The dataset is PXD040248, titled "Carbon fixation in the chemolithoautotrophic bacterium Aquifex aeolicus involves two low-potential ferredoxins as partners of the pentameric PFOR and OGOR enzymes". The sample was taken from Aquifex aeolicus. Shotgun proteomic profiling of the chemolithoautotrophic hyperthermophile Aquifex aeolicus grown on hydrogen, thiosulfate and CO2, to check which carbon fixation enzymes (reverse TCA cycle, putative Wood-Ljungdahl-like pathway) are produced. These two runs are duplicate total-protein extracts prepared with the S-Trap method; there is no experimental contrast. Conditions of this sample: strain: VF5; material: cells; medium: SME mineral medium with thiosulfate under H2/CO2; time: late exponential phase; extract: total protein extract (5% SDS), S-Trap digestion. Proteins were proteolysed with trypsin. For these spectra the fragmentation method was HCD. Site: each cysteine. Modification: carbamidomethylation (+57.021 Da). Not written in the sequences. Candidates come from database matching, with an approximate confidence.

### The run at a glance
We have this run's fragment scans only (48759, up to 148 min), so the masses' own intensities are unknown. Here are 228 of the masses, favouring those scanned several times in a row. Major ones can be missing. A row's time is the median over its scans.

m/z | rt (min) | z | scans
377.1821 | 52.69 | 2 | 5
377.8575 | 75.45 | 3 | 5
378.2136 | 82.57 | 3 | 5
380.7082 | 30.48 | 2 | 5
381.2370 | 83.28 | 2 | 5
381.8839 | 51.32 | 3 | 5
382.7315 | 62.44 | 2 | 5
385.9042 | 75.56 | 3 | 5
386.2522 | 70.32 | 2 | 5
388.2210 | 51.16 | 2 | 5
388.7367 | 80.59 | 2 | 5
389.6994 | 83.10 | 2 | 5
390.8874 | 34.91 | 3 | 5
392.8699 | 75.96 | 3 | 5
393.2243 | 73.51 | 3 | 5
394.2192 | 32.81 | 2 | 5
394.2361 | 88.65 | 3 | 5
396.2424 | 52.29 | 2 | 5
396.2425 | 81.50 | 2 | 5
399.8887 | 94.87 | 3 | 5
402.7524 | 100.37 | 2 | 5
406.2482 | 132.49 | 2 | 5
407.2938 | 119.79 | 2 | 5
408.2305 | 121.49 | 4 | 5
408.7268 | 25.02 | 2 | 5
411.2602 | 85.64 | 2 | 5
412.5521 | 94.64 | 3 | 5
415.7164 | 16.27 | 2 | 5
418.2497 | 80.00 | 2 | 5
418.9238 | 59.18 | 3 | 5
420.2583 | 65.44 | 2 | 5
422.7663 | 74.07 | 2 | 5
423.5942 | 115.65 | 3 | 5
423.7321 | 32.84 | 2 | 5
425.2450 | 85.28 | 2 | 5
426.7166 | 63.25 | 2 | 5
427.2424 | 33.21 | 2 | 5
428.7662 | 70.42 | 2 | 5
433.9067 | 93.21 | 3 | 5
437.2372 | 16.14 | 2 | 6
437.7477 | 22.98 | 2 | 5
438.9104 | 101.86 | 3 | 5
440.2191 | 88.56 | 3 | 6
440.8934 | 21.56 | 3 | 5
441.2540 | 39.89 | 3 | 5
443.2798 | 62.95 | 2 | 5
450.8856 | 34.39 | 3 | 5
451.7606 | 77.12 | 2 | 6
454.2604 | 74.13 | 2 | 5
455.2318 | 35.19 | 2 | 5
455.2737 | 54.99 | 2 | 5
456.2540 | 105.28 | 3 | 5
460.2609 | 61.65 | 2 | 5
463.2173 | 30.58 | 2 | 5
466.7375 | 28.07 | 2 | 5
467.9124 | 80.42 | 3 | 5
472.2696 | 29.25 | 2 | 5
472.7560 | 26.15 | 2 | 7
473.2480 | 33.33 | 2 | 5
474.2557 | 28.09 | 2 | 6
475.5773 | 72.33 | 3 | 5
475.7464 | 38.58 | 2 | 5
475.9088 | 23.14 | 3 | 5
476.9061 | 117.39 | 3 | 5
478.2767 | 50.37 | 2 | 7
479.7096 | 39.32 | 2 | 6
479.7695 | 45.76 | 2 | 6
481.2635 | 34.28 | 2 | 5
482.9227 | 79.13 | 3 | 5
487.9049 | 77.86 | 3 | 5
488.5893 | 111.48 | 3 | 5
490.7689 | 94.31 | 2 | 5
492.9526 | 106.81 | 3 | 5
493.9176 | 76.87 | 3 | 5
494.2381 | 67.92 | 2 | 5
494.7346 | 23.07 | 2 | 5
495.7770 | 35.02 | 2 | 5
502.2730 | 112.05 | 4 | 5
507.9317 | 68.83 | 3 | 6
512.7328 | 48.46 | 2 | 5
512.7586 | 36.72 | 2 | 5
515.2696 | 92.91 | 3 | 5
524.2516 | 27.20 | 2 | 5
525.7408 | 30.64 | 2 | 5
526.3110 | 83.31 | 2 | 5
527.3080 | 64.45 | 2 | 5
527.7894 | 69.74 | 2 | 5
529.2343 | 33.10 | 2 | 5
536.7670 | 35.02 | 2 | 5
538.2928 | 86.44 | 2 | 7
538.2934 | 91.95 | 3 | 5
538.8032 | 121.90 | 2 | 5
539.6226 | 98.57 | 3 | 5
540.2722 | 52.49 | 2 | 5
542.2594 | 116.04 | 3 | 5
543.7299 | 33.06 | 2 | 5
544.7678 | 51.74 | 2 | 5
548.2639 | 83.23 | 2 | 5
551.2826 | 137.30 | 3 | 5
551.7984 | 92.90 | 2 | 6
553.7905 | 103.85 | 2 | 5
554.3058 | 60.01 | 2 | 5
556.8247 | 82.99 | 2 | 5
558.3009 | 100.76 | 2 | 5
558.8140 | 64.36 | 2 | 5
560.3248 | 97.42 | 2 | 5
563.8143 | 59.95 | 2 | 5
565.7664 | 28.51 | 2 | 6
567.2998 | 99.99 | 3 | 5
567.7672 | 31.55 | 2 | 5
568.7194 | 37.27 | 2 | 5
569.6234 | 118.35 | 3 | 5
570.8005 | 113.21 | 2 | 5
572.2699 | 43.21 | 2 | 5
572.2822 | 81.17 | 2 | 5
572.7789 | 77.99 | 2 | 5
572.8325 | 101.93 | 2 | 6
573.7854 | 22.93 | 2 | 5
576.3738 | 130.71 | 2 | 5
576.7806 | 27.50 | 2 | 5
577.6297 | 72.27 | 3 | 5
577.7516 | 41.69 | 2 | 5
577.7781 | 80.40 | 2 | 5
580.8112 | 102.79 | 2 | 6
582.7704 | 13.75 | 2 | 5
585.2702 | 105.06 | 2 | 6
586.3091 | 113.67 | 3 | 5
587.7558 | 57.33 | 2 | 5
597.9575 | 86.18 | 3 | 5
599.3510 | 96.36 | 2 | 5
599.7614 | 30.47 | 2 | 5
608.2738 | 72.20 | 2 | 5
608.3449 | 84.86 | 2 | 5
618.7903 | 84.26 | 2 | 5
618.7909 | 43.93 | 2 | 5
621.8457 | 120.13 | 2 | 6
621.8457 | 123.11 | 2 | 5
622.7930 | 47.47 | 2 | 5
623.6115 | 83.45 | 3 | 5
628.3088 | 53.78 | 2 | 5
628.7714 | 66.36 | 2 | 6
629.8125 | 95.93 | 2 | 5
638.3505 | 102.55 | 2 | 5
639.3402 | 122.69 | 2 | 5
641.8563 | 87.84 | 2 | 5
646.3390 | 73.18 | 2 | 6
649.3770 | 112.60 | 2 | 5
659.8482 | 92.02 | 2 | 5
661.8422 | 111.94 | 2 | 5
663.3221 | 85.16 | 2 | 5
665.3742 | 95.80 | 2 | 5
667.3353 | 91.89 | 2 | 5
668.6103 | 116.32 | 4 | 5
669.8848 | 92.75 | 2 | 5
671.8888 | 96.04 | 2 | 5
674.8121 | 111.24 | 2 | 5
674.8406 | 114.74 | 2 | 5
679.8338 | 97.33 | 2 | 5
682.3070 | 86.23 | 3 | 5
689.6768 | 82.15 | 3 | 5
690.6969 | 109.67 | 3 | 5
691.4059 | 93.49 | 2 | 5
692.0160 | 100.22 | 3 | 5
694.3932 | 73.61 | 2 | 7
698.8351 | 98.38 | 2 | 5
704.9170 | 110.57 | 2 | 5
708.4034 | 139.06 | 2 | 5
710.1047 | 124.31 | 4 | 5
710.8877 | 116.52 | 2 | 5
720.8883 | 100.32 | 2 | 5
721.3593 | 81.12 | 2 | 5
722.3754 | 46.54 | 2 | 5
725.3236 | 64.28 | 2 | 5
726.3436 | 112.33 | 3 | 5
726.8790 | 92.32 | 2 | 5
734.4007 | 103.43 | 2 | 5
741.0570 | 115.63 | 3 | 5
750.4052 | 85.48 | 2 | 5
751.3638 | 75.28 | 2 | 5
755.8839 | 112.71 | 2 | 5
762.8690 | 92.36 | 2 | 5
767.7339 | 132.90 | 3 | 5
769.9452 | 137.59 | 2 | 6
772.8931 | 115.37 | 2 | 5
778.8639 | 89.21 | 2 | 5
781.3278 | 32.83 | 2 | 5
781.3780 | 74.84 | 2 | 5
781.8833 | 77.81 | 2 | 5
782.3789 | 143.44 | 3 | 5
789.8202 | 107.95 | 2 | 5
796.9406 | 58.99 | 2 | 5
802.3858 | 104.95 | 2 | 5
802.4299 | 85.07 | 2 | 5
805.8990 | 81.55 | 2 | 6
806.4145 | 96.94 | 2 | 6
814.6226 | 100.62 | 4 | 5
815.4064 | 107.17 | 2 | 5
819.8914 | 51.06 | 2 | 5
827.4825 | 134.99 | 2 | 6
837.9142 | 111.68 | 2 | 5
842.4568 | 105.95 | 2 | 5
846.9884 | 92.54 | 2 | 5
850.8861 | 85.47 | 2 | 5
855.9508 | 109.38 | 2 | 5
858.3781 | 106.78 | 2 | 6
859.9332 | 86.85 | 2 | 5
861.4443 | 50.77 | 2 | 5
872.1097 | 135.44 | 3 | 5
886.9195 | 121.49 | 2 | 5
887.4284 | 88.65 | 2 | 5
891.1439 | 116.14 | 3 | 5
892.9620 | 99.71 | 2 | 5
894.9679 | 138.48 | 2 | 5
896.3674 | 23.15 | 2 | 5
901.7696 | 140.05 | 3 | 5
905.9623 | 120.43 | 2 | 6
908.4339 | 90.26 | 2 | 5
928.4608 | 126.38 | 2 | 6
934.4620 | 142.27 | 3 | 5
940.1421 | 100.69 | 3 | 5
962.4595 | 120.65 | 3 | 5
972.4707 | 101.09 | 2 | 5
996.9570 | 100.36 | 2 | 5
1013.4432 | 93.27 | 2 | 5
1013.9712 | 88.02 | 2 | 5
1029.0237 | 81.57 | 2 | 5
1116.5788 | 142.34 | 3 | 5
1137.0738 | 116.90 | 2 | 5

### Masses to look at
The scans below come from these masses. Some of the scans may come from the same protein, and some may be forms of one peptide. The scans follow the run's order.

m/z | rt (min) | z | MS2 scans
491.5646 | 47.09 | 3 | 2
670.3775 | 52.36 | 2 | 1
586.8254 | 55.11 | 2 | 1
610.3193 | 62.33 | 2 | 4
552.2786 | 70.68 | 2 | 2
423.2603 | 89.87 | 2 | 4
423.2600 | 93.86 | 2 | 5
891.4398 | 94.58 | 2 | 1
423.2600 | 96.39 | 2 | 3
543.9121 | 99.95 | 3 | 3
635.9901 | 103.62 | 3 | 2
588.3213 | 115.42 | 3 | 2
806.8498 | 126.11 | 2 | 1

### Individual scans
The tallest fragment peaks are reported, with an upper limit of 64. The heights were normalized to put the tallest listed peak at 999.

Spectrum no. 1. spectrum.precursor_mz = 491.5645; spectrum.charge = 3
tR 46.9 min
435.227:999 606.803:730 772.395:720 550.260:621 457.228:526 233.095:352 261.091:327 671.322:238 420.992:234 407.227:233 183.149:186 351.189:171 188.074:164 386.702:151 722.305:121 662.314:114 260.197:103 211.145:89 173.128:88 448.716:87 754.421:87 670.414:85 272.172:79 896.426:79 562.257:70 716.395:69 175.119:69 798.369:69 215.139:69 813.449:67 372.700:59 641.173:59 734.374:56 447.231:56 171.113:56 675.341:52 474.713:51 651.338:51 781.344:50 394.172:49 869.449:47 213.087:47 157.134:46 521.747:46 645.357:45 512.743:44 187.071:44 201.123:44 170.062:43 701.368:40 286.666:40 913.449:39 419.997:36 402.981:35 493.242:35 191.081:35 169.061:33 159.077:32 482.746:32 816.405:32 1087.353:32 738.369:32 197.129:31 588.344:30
Ranking: {"MELGEPDESGRPR": "99%"}
Protein: Glutamate synthase small subunit gltD (gltD, O67845)
Identified fragments: 159.077 internal GE-CO, 169.061 internal GE-H2O, 171.113 internal LG, 175.119 y1, 187.071 internal GE, 213.087 internal PD, 233.095 a2, 261.091 b2, 272.172 y2, 286.666 y5^2, 351.189 y6^2, 448.716 y8-NH3^2, 457.228 y8^2, 512.743 y9-H2O^2, 521.747 y9^2, 550.260 y10^2, 606.803 y11^2, 662.314 y12-H2O^2, 671.322 y12^2, 701.368 y6, 896.426 y8-NH3, 913.449 y8

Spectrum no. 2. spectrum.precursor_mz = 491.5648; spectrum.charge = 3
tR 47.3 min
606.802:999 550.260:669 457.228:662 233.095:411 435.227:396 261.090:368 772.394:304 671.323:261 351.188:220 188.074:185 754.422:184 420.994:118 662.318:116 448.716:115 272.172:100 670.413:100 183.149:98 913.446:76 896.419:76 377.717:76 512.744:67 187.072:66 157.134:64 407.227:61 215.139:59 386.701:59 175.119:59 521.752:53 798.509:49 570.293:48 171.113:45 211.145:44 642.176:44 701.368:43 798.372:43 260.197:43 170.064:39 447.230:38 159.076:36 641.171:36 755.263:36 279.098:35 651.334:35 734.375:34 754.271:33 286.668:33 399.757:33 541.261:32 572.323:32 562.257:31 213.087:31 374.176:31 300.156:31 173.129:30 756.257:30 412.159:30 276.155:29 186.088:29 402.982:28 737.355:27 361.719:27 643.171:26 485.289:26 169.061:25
The same precursor as scan 1 and at about the same time. The peaks in common include that scan's y6, y6^2, y8, y8^2, y9^2, y10^2, y11^2 and y12^2.
Ranking: {"MELGEPDESGRPR": "99%"}
Protein: Glutamate synthase small subunit gltD (gltD, O67845)
Identified fragments: 159.076 internal GE-CO, 169.061 internal GE-H2O, 171.113 internal LG, 175.119 y1, 187.072 internal GE, 213.087 internal PD, 233.095 a2, 261.090 b2, 272.172 y2, 286.668 y5^2, 300.156 internal ELG, 351.188 y6^2, 374.176 b3, 448.716 y8-NH3^2, 457.228 y8^2, 485.289 y4, 512.744 y9-H2O^2, 521.752 y9^2, 550.260 y10^2, 572.323 y5, 606.802 y11^2, 662.318 y12-H2O^2, 671.323 y12^2, 701.368 y6, 896.419 y8-NH3, 913.446 y8

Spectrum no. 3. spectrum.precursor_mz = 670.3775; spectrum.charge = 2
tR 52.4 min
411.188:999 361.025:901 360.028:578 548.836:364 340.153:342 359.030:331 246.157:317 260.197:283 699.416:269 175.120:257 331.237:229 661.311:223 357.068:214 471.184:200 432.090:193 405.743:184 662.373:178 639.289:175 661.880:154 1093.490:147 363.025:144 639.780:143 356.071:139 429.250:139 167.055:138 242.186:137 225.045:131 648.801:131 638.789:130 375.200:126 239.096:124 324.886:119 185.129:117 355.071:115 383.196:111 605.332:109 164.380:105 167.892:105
Ranking: none found

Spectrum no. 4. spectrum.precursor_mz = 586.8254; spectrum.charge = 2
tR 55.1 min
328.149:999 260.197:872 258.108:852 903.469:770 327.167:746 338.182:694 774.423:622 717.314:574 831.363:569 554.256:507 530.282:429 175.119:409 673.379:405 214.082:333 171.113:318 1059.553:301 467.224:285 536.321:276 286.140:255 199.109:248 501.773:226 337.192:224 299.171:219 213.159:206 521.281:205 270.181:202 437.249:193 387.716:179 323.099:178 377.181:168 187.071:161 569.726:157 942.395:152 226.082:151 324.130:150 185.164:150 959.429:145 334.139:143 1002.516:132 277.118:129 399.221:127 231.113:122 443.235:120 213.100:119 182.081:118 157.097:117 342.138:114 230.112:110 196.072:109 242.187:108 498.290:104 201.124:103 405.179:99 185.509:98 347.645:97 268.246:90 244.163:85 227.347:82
Ranking: {"LGVETHVVYR": "99%"}
Protein: Glutamate synthase small subunit gltD (gltD, O67845)
Identified fragments: 171.113 b2, 175.119 y1, 242.187 a3, 270.181 b3, 286.140 internal GVE, 337.192 y5^2, 338.182 y2, 387.716 y6^2, 399.221 b4, 437.249 y3, 443.235 y7-H2O^2, 467.224 internal VETH, 501.773 y8^2, 521.281 y9-H2O^2, 530.282 y9^2, 536.321 y4, 673.379 y5, 774.423 y6, 903.469 y7, 1059.553 y9

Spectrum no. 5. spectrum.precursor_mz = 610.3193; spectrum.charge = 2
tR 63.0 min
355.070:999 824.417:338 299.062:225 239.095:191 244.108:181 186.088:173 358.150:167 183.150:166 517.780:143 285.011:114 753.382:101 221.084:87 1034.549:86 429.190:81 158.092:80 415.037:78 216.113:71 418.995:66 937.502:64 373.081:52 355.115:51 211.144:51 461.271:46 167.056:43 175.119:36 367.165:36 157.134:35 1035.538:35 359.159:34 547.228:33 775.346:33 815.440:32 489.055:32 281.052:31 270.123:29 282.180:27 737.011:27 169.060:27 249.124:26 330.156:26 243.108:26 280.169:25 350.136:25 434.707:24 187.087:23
Ranking: {"ANPIAYEGSGIK": "90%"}
Protein: Glutamate synthase small subunit gltD (gltD, O67845)
Identified fragments: 158.092 a2, 169.060 b2-NH3, 186.088 b2, 282.180 internal PIA, 350.136 internal YEG, 461.271 y5, 517.780 y10^2, 753.382 y7, 824.417 y8, 937.502 y9, 1034.549 y10

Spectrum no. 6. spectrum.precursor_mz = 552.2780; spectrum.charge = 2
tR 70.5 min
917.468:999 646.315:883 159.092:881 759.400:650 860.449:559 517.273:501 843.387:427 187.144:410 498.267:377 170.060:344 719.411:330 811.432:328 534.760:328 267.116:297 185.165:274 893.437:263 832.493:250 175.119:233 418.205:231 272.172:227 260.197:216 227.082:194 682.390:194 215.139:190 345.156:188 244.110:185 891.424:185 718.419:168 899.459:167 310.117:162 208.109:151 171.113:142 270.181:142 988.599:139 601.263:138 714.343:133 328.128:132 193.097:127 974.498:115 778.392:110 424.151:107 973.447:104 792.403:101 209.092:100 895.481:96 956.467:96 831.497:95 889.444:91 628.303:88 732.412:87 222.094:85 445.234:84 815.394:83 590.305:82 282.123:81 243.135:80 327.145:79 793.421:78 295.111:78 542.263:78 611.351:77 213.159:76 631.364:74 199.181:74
Ranking: {"WGTIEVNER": "99%"}
Protein: Glutamate synthase small subunit gltD (gltD, O67845)
Identified fragments: 159.092 Imm-W, 175.119 y1, 187.144 internal TI-CO, 215.139 internal TI, 243.135 internal IE, 244.110 b2, 327.145 b3-H2O, 345.156 b3, 418.205 y3, 517.273 y4, 628.303 y5-H2O, 646.315 y5, 759.400 y6, 860.449 y7, 899.459 y8-H2O, 917.468 y8
Probable second peptide in the scan: MYEAIPEPR, 2+, precursor 553.27. Ions: 272.172 y2, 295.111 b2, 424.151 b3, 498.267 y4, 611.351 y5, 682.390 y6, 811.432 y7, 974.498 y8

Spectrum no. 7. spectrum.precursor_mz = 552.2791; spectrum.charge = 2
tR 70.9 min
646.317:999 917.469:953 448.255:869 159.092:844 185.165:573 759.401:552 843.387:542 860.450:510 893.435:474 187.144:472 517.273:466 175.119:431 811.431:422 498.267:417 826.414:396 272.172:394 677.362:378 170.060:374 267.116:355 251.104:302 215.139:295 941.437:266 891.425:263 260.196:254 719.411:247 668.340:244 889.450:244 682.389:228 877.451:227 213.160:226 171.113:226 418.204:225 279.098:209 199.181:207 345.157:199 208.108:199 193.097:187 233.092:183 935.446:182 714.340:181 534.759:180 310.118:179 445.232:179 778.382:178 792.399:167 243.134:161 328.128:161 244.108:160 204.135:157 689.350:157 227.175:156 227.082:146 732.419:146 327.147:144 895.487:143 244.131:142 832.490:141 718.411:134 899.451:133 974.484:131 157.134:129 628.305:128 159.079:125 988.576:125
Same precursor as scan 6 and at about the same time. Shared peaks include that scan's b3, y1, y3, y4, y5, y6, y7 and y8.
Ranking: {"WGTIEVNER": "99%"}
Protein: Glutamate synthase small subunit gltD (gltD, O67845)
Identified fragments: 159.092 Imm-W, 175.119 y1, 244.108 b2, 327.147 b3-H2O, 345.157 b3, 418.204 y3, 517.273 y4, 628.305 y5-H2O, 646.317 y5, 668.340 b6-H2O, 759.401 y6, 860.450 y7, 899.451 y8-H2O, 917.469 y8

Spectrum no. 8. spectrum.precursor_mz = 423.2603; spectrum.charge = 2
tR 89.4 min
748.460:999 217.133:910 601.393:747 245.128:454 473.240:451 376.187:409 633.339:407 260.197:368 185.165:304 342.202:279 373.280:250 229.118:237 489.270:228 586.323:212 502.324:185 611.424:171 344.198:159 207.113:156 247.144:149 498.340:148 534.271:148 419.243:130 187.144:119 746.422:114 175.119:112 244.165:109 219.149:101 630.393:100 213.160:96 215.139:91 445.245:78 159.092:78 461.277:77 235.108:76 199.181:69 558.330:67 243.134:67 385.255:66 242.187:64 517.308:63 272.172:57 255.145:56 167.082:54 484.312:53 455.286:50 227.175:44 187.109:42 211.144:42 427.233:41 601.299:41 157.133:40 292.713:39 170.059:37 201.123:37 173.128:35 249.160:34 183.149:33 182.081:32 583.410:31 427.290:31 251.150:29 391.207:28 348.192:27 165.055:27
Ranking: {"PFVEILK": "75%"}
Protein: Hydrogenase small subunit (mbhS1, O66894), if the peptide is right
Identified fragments: 199.181 internal IL-CO, 201.123 internal VE-CO, 215.139 internal EI-CO, 217.133 a2, 219.149 internal FV-CO, 227.175 internal IL, 229.118 internal VE, 242.187 y2-H2O, 243.134 internal EI, 245.128 b2, 247.144 internal FV, 260.197 y2, 342.202 internal VEI, 344.198 b3, 373.280 y3, 376.187 internal FVE, 445.245 a4, 455.286 internal VEIL, 473.240 b4, 484.312 y4-H2O, 489.270 internal FVEI, 502.324 y4, 558.330 a5, 586.323 b5, 601.393 y5, 748.460 y6

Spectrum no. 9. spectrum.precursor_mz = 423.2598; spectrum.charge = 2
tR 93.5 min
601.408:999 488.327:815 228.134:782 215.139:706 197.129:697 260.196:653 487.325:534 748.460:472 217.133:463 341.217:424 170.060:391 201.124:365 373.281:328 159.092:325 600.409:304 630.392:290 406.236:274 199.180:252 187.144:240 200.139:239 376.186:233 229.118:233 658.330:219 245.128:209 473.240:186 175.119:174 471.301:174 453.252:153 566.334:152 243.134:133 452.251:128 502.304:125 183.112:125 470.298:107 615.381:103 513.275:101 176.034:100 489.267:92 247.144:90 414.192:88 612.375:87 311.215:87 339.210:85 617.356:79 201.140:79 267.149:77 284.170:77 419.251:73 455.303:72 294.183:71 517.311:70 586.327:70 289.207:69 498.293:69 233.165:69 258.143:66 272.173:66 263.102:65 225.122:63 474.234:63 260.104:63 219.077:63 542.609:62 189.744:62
Ranking: {"PFVEILK": "35%"}
Protein: Hydrogenase small subunit (mbhS1, O66894), if the peptide is right
Identified fragments: 217.133 a2, 245.128 b2, 260.196 y2, 373.281 y3, 473.240 b4, 586.327 b5, 748.460 y6

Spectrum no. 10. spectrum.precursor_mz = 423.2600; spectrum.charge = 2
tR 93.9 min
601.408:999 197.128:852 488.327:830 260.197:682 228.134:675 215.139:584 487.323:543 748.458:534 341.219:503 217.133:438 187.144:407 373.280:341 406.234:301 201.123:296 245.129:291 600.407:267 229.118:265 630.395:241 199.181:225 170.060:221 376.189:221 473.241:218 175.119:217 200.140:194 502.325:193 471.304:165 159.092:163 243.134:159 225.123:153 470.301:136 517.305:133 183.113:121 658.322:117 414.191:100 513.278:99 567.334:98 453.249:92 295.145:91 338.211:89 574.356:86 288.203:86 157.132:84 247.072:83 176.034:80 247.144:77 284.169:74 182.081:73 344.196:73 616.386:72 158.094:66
Ranking: {"PFVEILK": "60%"}
Protein: Hydrogenase small subunit (mbhS1, O66894), if the peptide is right
Identified fragments: 217.133 a2, 245.129 b2, 260.197 y2, 344.196 b3, 373.280 y3, 376.189 internal FVE, 473.241 b4, 502.325 y4, 748.458 y6

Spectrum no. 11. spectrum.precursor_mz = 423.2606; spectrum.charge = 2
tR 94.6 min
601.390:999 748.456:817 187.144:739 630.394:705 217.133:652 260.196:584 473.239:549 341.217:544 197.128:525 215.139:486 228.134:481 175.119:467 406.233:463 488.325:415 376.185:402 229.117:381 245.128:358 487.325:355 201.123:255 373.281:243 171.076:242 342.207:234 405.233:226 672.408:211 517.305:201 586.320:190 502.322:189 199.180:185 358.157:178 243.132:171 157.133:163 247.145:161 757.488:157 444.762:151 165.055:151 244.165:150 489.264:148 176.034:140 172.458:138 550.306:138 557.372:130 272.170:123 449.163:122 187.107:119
Ranking: {"PFVEILK": "85%"}
Protein: Hydrogenase small subunit (mbhS1, O66894)
Identified fragments: 217.133 a2, 245.128 b2, 260.196 y2, 373.281 y3, 376.185 internal FVE, 473.239 b4, 502.322 y4, 586.320 b5, 601.390 y5, 748.456 y6

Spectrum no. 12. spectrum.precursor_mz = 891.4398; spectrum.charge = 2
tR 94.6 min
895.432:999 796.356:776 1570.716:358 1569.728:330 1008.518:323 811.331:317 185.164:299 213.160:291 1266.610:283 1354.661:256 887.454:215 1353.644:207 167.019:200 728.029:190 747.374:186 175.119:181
Ranking: {"VISESGSNIVSSMTNTR": "90%"}
Protein: Guanosine-3',5'-bis(diphosphate) 3'-pyrophosphohydrolase (spoT, O67012)
Identified fragments: 175.119 y1, 185.164 a2, 213.160 b2, 796.356 y7, 887.454 b9, 895.432 y8, 1008.518 y9, 1266.610 y12, 1353.644 y13, 1569.728 y15

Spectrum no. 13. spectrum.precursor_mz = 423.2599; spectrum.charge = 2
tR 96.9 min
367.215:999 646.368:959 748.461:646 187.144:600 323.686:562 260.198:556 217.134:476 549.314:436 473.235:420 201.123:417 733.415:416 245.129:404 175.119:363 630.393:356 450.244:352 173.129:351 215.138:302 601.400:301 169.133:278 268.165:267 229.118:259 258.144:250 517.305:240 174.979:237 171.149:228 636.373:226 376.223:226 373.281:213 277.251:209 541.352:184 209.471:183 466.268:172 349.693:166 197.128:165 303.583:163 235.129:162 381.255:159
Ranking: {"PFVEILK": "40%"}
Protein: Hydrogenase small subunit (mbhS1, O66894), if the peptide is right
Identified fragments: 217.134 a2, 245.129 b2, 260.198 y2, 373.281 y3, 473.235 b4, 601.400 y5, 748.461 y6

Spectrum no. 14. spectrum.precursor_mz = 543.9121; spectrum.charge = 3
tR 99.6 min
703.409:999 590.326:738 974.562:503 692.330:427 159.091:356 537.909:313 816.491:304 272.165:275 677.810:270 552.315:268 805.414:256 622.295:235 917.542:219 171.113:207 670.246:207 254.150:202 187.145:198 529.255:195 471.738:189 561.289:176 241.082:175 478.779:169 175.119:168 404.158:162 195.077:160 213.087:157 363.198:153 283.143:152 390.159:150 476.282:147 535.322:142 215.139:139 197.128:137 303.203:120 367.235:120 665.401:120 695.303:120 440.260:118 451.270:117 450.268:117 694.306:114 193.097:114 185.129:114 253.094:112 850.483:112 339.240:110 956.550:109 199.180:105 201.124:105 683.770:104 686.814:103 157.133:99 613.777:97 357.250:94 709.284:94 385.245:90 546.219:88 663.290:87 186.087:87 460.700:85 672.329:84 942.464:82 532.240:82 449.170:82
Ranking: {"QEEWDHLMEEGVK": "99%"}
Protein: Glutamate synthase small subunit gltD (gltD, O67845)
Identified fragments: 159.091 Imm-W, 241.082 b2-NH3, 303.203 y3, 404.158 b6-H2O^2, 460.700 b7-H2O^2, 471.738 y8^2, 529.255 y9^2, 537.909 precursor-H2O^3, 561.289 y5, 613.777 y10-NH3^2, 622.295 y10^2, 670.246 b5-H2O, 677.810 y11-H2O^2, 683.770 b11-H2O^2, 686.814 y11^2, 692.330 y6, 805.414 y7, 942.464 y8
Probable second peptide in the scan: IGTLLNLTSR, 2+, precursor 544.33. Ions: 171.113 b2, 175.119 y1, 363.198 y3, 385.245 b4, 476.282 y4, 590.326 y5, 703.409 y6, 816.491 y7, 917.542 y8, 974.562 y9

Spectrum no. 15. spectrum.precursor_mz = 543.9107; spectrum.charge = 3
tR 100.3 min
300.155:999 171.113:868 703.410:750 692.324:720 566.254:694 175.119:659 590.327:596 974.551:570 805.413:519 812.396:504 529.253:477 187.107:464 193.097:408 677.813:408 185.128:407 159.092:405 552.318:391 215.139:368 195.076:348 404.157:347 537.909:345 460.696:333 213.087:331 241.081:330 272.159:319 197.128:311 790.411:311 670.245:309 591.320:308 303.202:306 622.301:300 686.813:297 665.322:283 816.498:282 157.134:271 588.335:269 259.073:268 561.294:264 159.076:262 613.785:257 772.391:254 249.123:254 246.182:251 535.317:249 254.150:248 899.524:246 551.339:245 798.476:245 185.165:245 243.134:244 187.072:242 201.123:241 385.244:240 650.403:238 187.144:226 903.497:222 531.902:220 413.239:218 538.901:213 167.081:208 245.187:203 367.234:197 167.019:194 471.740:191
Same precursor as scan 14. Recurring here: that scan's y3, y5, y6, y7, y8^2, y9^2, y10^2 and y11^2.
Ranking: {"QEEWDHLMEEGVK": "99%"}
Protein: Glutamate synthase small subunit gltD (gltD, O67845)
Identified fragments: 159.092 Imm-W, 241.081 b2-NH3, 246.182 y2, 303.202 y3, 404.157 b6-H2O^2, 460.696 b7-H2O^2, 471.740 y8^2, 529.253 y9^2, 537.909 precursor-H2O^3, 561.294 y5, 613.785 y10-NH3^2, 622.301 y10^2, 670.245 b5-H2O, 677.813 y11-H2O^2, 686.813 y11^2, 692.324 y6, 805.413 y7

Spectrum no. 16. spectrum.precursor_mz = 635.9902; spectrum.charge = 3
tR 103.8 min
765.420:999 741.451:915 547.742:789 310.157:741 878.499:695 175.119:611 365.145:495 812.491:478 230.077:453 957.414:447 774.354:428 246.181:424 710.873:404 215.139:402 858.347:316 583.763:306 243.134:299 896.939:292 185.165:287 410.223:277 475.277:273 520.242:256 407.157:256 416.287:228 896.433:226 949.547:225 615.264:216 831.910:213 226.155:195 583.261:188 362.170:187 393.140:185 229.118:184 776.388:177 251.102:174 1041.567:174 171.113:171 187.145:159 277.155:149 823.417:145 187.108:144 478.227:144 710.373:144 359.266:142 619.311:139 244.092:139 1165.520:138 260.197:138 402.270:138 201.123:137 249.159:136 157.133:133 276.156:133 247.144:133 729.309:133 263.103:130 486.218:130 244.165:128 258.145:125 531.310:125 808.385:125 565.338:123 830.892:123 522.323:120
Ranking: no reliable match

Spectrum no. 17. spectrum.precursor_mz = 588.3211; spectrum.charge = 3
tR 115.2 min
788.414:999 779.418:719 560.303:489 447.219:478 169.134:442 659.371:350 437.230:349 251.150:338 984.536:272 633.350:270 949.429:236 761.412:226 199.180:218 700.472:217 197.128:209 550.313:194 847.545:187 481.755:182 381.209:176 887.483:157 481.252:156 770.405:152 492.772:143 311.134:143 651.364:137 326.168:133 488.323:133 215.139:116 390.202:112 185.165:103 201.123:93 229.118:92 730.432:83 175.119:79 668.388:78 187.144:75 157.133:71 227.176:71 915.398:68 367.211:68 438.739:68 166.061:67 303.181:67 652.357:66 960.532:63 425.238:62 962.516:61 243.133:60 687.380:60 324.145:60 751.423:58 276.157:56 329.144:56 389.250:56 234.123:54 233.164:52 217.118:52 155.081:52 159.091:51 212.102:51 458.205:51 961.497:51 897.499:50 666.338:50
Ranking: {"IHWLTQPVEVIGNEK": "99%"}
Protein: Glutamate synthase small subunit gltD (gltD, O67845)
Identified fragments: 159.091 Imm-W, 169.134 internal PV-CO, 187.144 internal LT-CO, 197.128 internal PV, 201.123 internal VE-CO, 215.139 internal LT, 229.118 internal VE, 251.150 b2, 276.157 y2, 324.145 internal HW, 326.168 internal PVE, 381.209 b6-H2O^2, 390.202 y3, 425.238 internal PVEV, 437.230 b3, 438.739 b7^2, 447.219 y4, 492.772 y9^2, 550.313 b4, 560.303 y5, 633.350 b5-H2O, 651.364 b5, 659.371 y6, 687.380 b12^2, 751.423 a6, 761.412 b6-H2O, 770.405 y7-H2O, 779.418 b6, 788.414 y7, 887.483 y8, 984.536 y9

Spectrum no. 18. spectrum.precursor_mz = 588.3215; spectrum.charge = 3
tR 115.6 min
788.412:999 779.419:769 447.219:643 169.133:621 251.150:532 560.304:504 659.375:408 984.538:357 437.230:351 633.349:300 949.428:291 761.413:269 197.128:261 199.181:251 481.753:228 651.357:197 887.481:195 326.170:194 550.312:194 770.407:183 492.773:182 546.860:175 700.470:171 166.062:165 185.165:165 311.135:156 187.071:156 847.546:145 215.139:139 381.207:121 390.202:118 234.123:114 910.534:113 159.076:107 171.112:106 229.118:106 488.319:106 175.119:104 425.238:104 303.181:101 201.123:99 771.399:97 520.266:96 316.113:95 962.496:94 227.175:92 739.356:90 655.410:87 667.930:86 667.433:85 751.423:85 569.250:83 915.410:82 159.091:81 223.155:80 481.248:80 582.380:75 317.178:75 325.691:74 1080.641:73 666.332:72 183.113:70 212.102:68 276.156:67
Same precursor as scan 17 and at about the same time. Recurring here: scan 17's y3, y4, y5, y6, y7, y8, y9 and y9^2.
Ranking: {"IHWLTQPVEVIGNEK": "99%"}
Protein: Glutamate synthase small subunit gltD (gltD, O67845)
Identified fragments: 159.091 Imm-W, 169.133 internal PV-CO, 171.112 internal IG, 197.128 internal PV, 201.123 internal VE-CO, 215.139 internal LT, 223.155 a2, 229.118 internal VE, 251.150 b2, 276.156 y2, 317.178 b5-H2O^2, 326.170 internal PVE, 381.207 b6-H2O^2, 390.202 y3, 425.238 internal PVEV, 437.230 b3, 447.219 y4, 492.773 y9^2, 550.312 b4, 560.304 y5, 633.349 b5-H2O, 651.357 b5, 659.375 y6, 751.423 a6, 761.413 b6-H2O, 770.407 y7-H2O, 771.399 y7-NH3, 779.419 b6, 788.412 y7, 887.481 y8, 984.538 y9

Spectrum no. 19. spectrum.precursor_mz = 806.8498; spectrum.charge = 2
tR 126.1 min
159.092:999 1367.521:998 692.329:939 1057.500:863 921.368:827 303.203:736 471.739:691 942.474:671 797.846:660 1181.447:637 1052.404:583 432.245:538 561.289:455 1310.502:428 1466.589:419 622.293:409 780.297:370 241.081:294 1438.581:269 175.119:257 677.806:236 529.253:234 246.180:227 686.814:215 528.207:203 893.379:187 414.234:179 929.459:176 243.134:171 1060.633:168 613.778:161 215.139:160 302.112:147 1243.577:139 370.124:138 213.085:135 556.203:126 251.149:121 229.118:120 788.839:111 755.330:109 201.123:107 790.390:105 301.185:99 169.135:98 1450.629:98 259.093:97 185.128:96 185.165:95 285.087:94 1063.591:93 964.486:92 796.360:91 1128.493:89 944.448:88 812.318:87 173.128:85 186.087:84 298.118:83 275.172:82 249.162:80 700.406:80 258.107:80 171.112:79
Compared with scan 15, the neutral mass is about 17.03 Da lighter. The peaks in common include that scan's y2, y3, y5, y6, y8^2, y9^2, y10^2 and y11^2.
Ranking: {"[Gln->pyro-Glu]-QEEWDHLMEEGVK": "99%"}
Protein: Glutamate synthase small subunit gltD (gltD, O67845)
Identified fragments: 159.092 Imm-W, 213.085 a2, 241.081 b2, 246.180 y2, 251.149 internal HL, 259.093 internal EE, 302.112 internal WD, 303.203 y3, 370.124 b3, 414.234 y4-H2O, 432.245 y4, 471.739 y8^2, 528.207 a4, 529.253 y9^2, 556.203 b4, 561.289 y5, 613.778 y10-NH3^2, 622.293 y10^2, 677.806 y11-H2O^2, 686.814 y11^2, 692.329 y6, 797.846 precursor-H2O^2, 893.379 a7, 921.368 b7, 942.474 y8, 1052.404 b8, 1057.500 y9, 1181.447 b9, 1243.577 y10, 1310.502 b10, 1367.521 b11, 1466.589 b12

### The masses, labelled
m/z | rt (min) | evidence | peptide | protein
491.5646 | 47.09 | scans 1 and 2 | MELGEPDESGRPR | gltD
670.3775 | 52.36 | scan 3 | not assigned | -
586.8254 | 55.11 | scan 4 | LGVETHVVYR | gltD
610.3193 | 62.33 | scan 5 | ANPIAYEGSGIK | gltD
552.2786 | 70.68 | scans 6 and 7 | WGTIEVNER | gltD
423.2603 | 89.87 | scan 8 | PFVEILK (uncertain) | mbhS1, if the peptide is right
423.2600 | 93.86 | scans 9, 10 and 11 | PFVEILK | mbhS1
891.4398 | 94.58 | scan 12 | VISESGSNIVSSMTNTR | spoT
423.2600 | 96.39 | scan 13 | PFVEILK (only a guess) | mbhS1, if the peptide is right
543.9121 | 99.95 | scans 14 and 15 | QEEWDHLMEEGVK | gltD
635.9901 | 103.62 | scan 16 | not assigned | -
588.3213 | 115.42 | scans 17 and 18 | IHWLTQPVEVIGNEK | gltD
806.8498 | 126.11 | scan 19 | [Gln->pyro-Glu]-QEEWDHLMEEGVK | gltD

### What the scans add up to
- Scans 1, 2, 4, 5, 6, 7, 14, 15, 17, 18 and 19: 6 peptides of Glutamate synthase small subunit gltD (gltD, O67845). These scans cover residues 313-322, 332-359, 370-382, 406-417 and 421-429 of its 476 residues.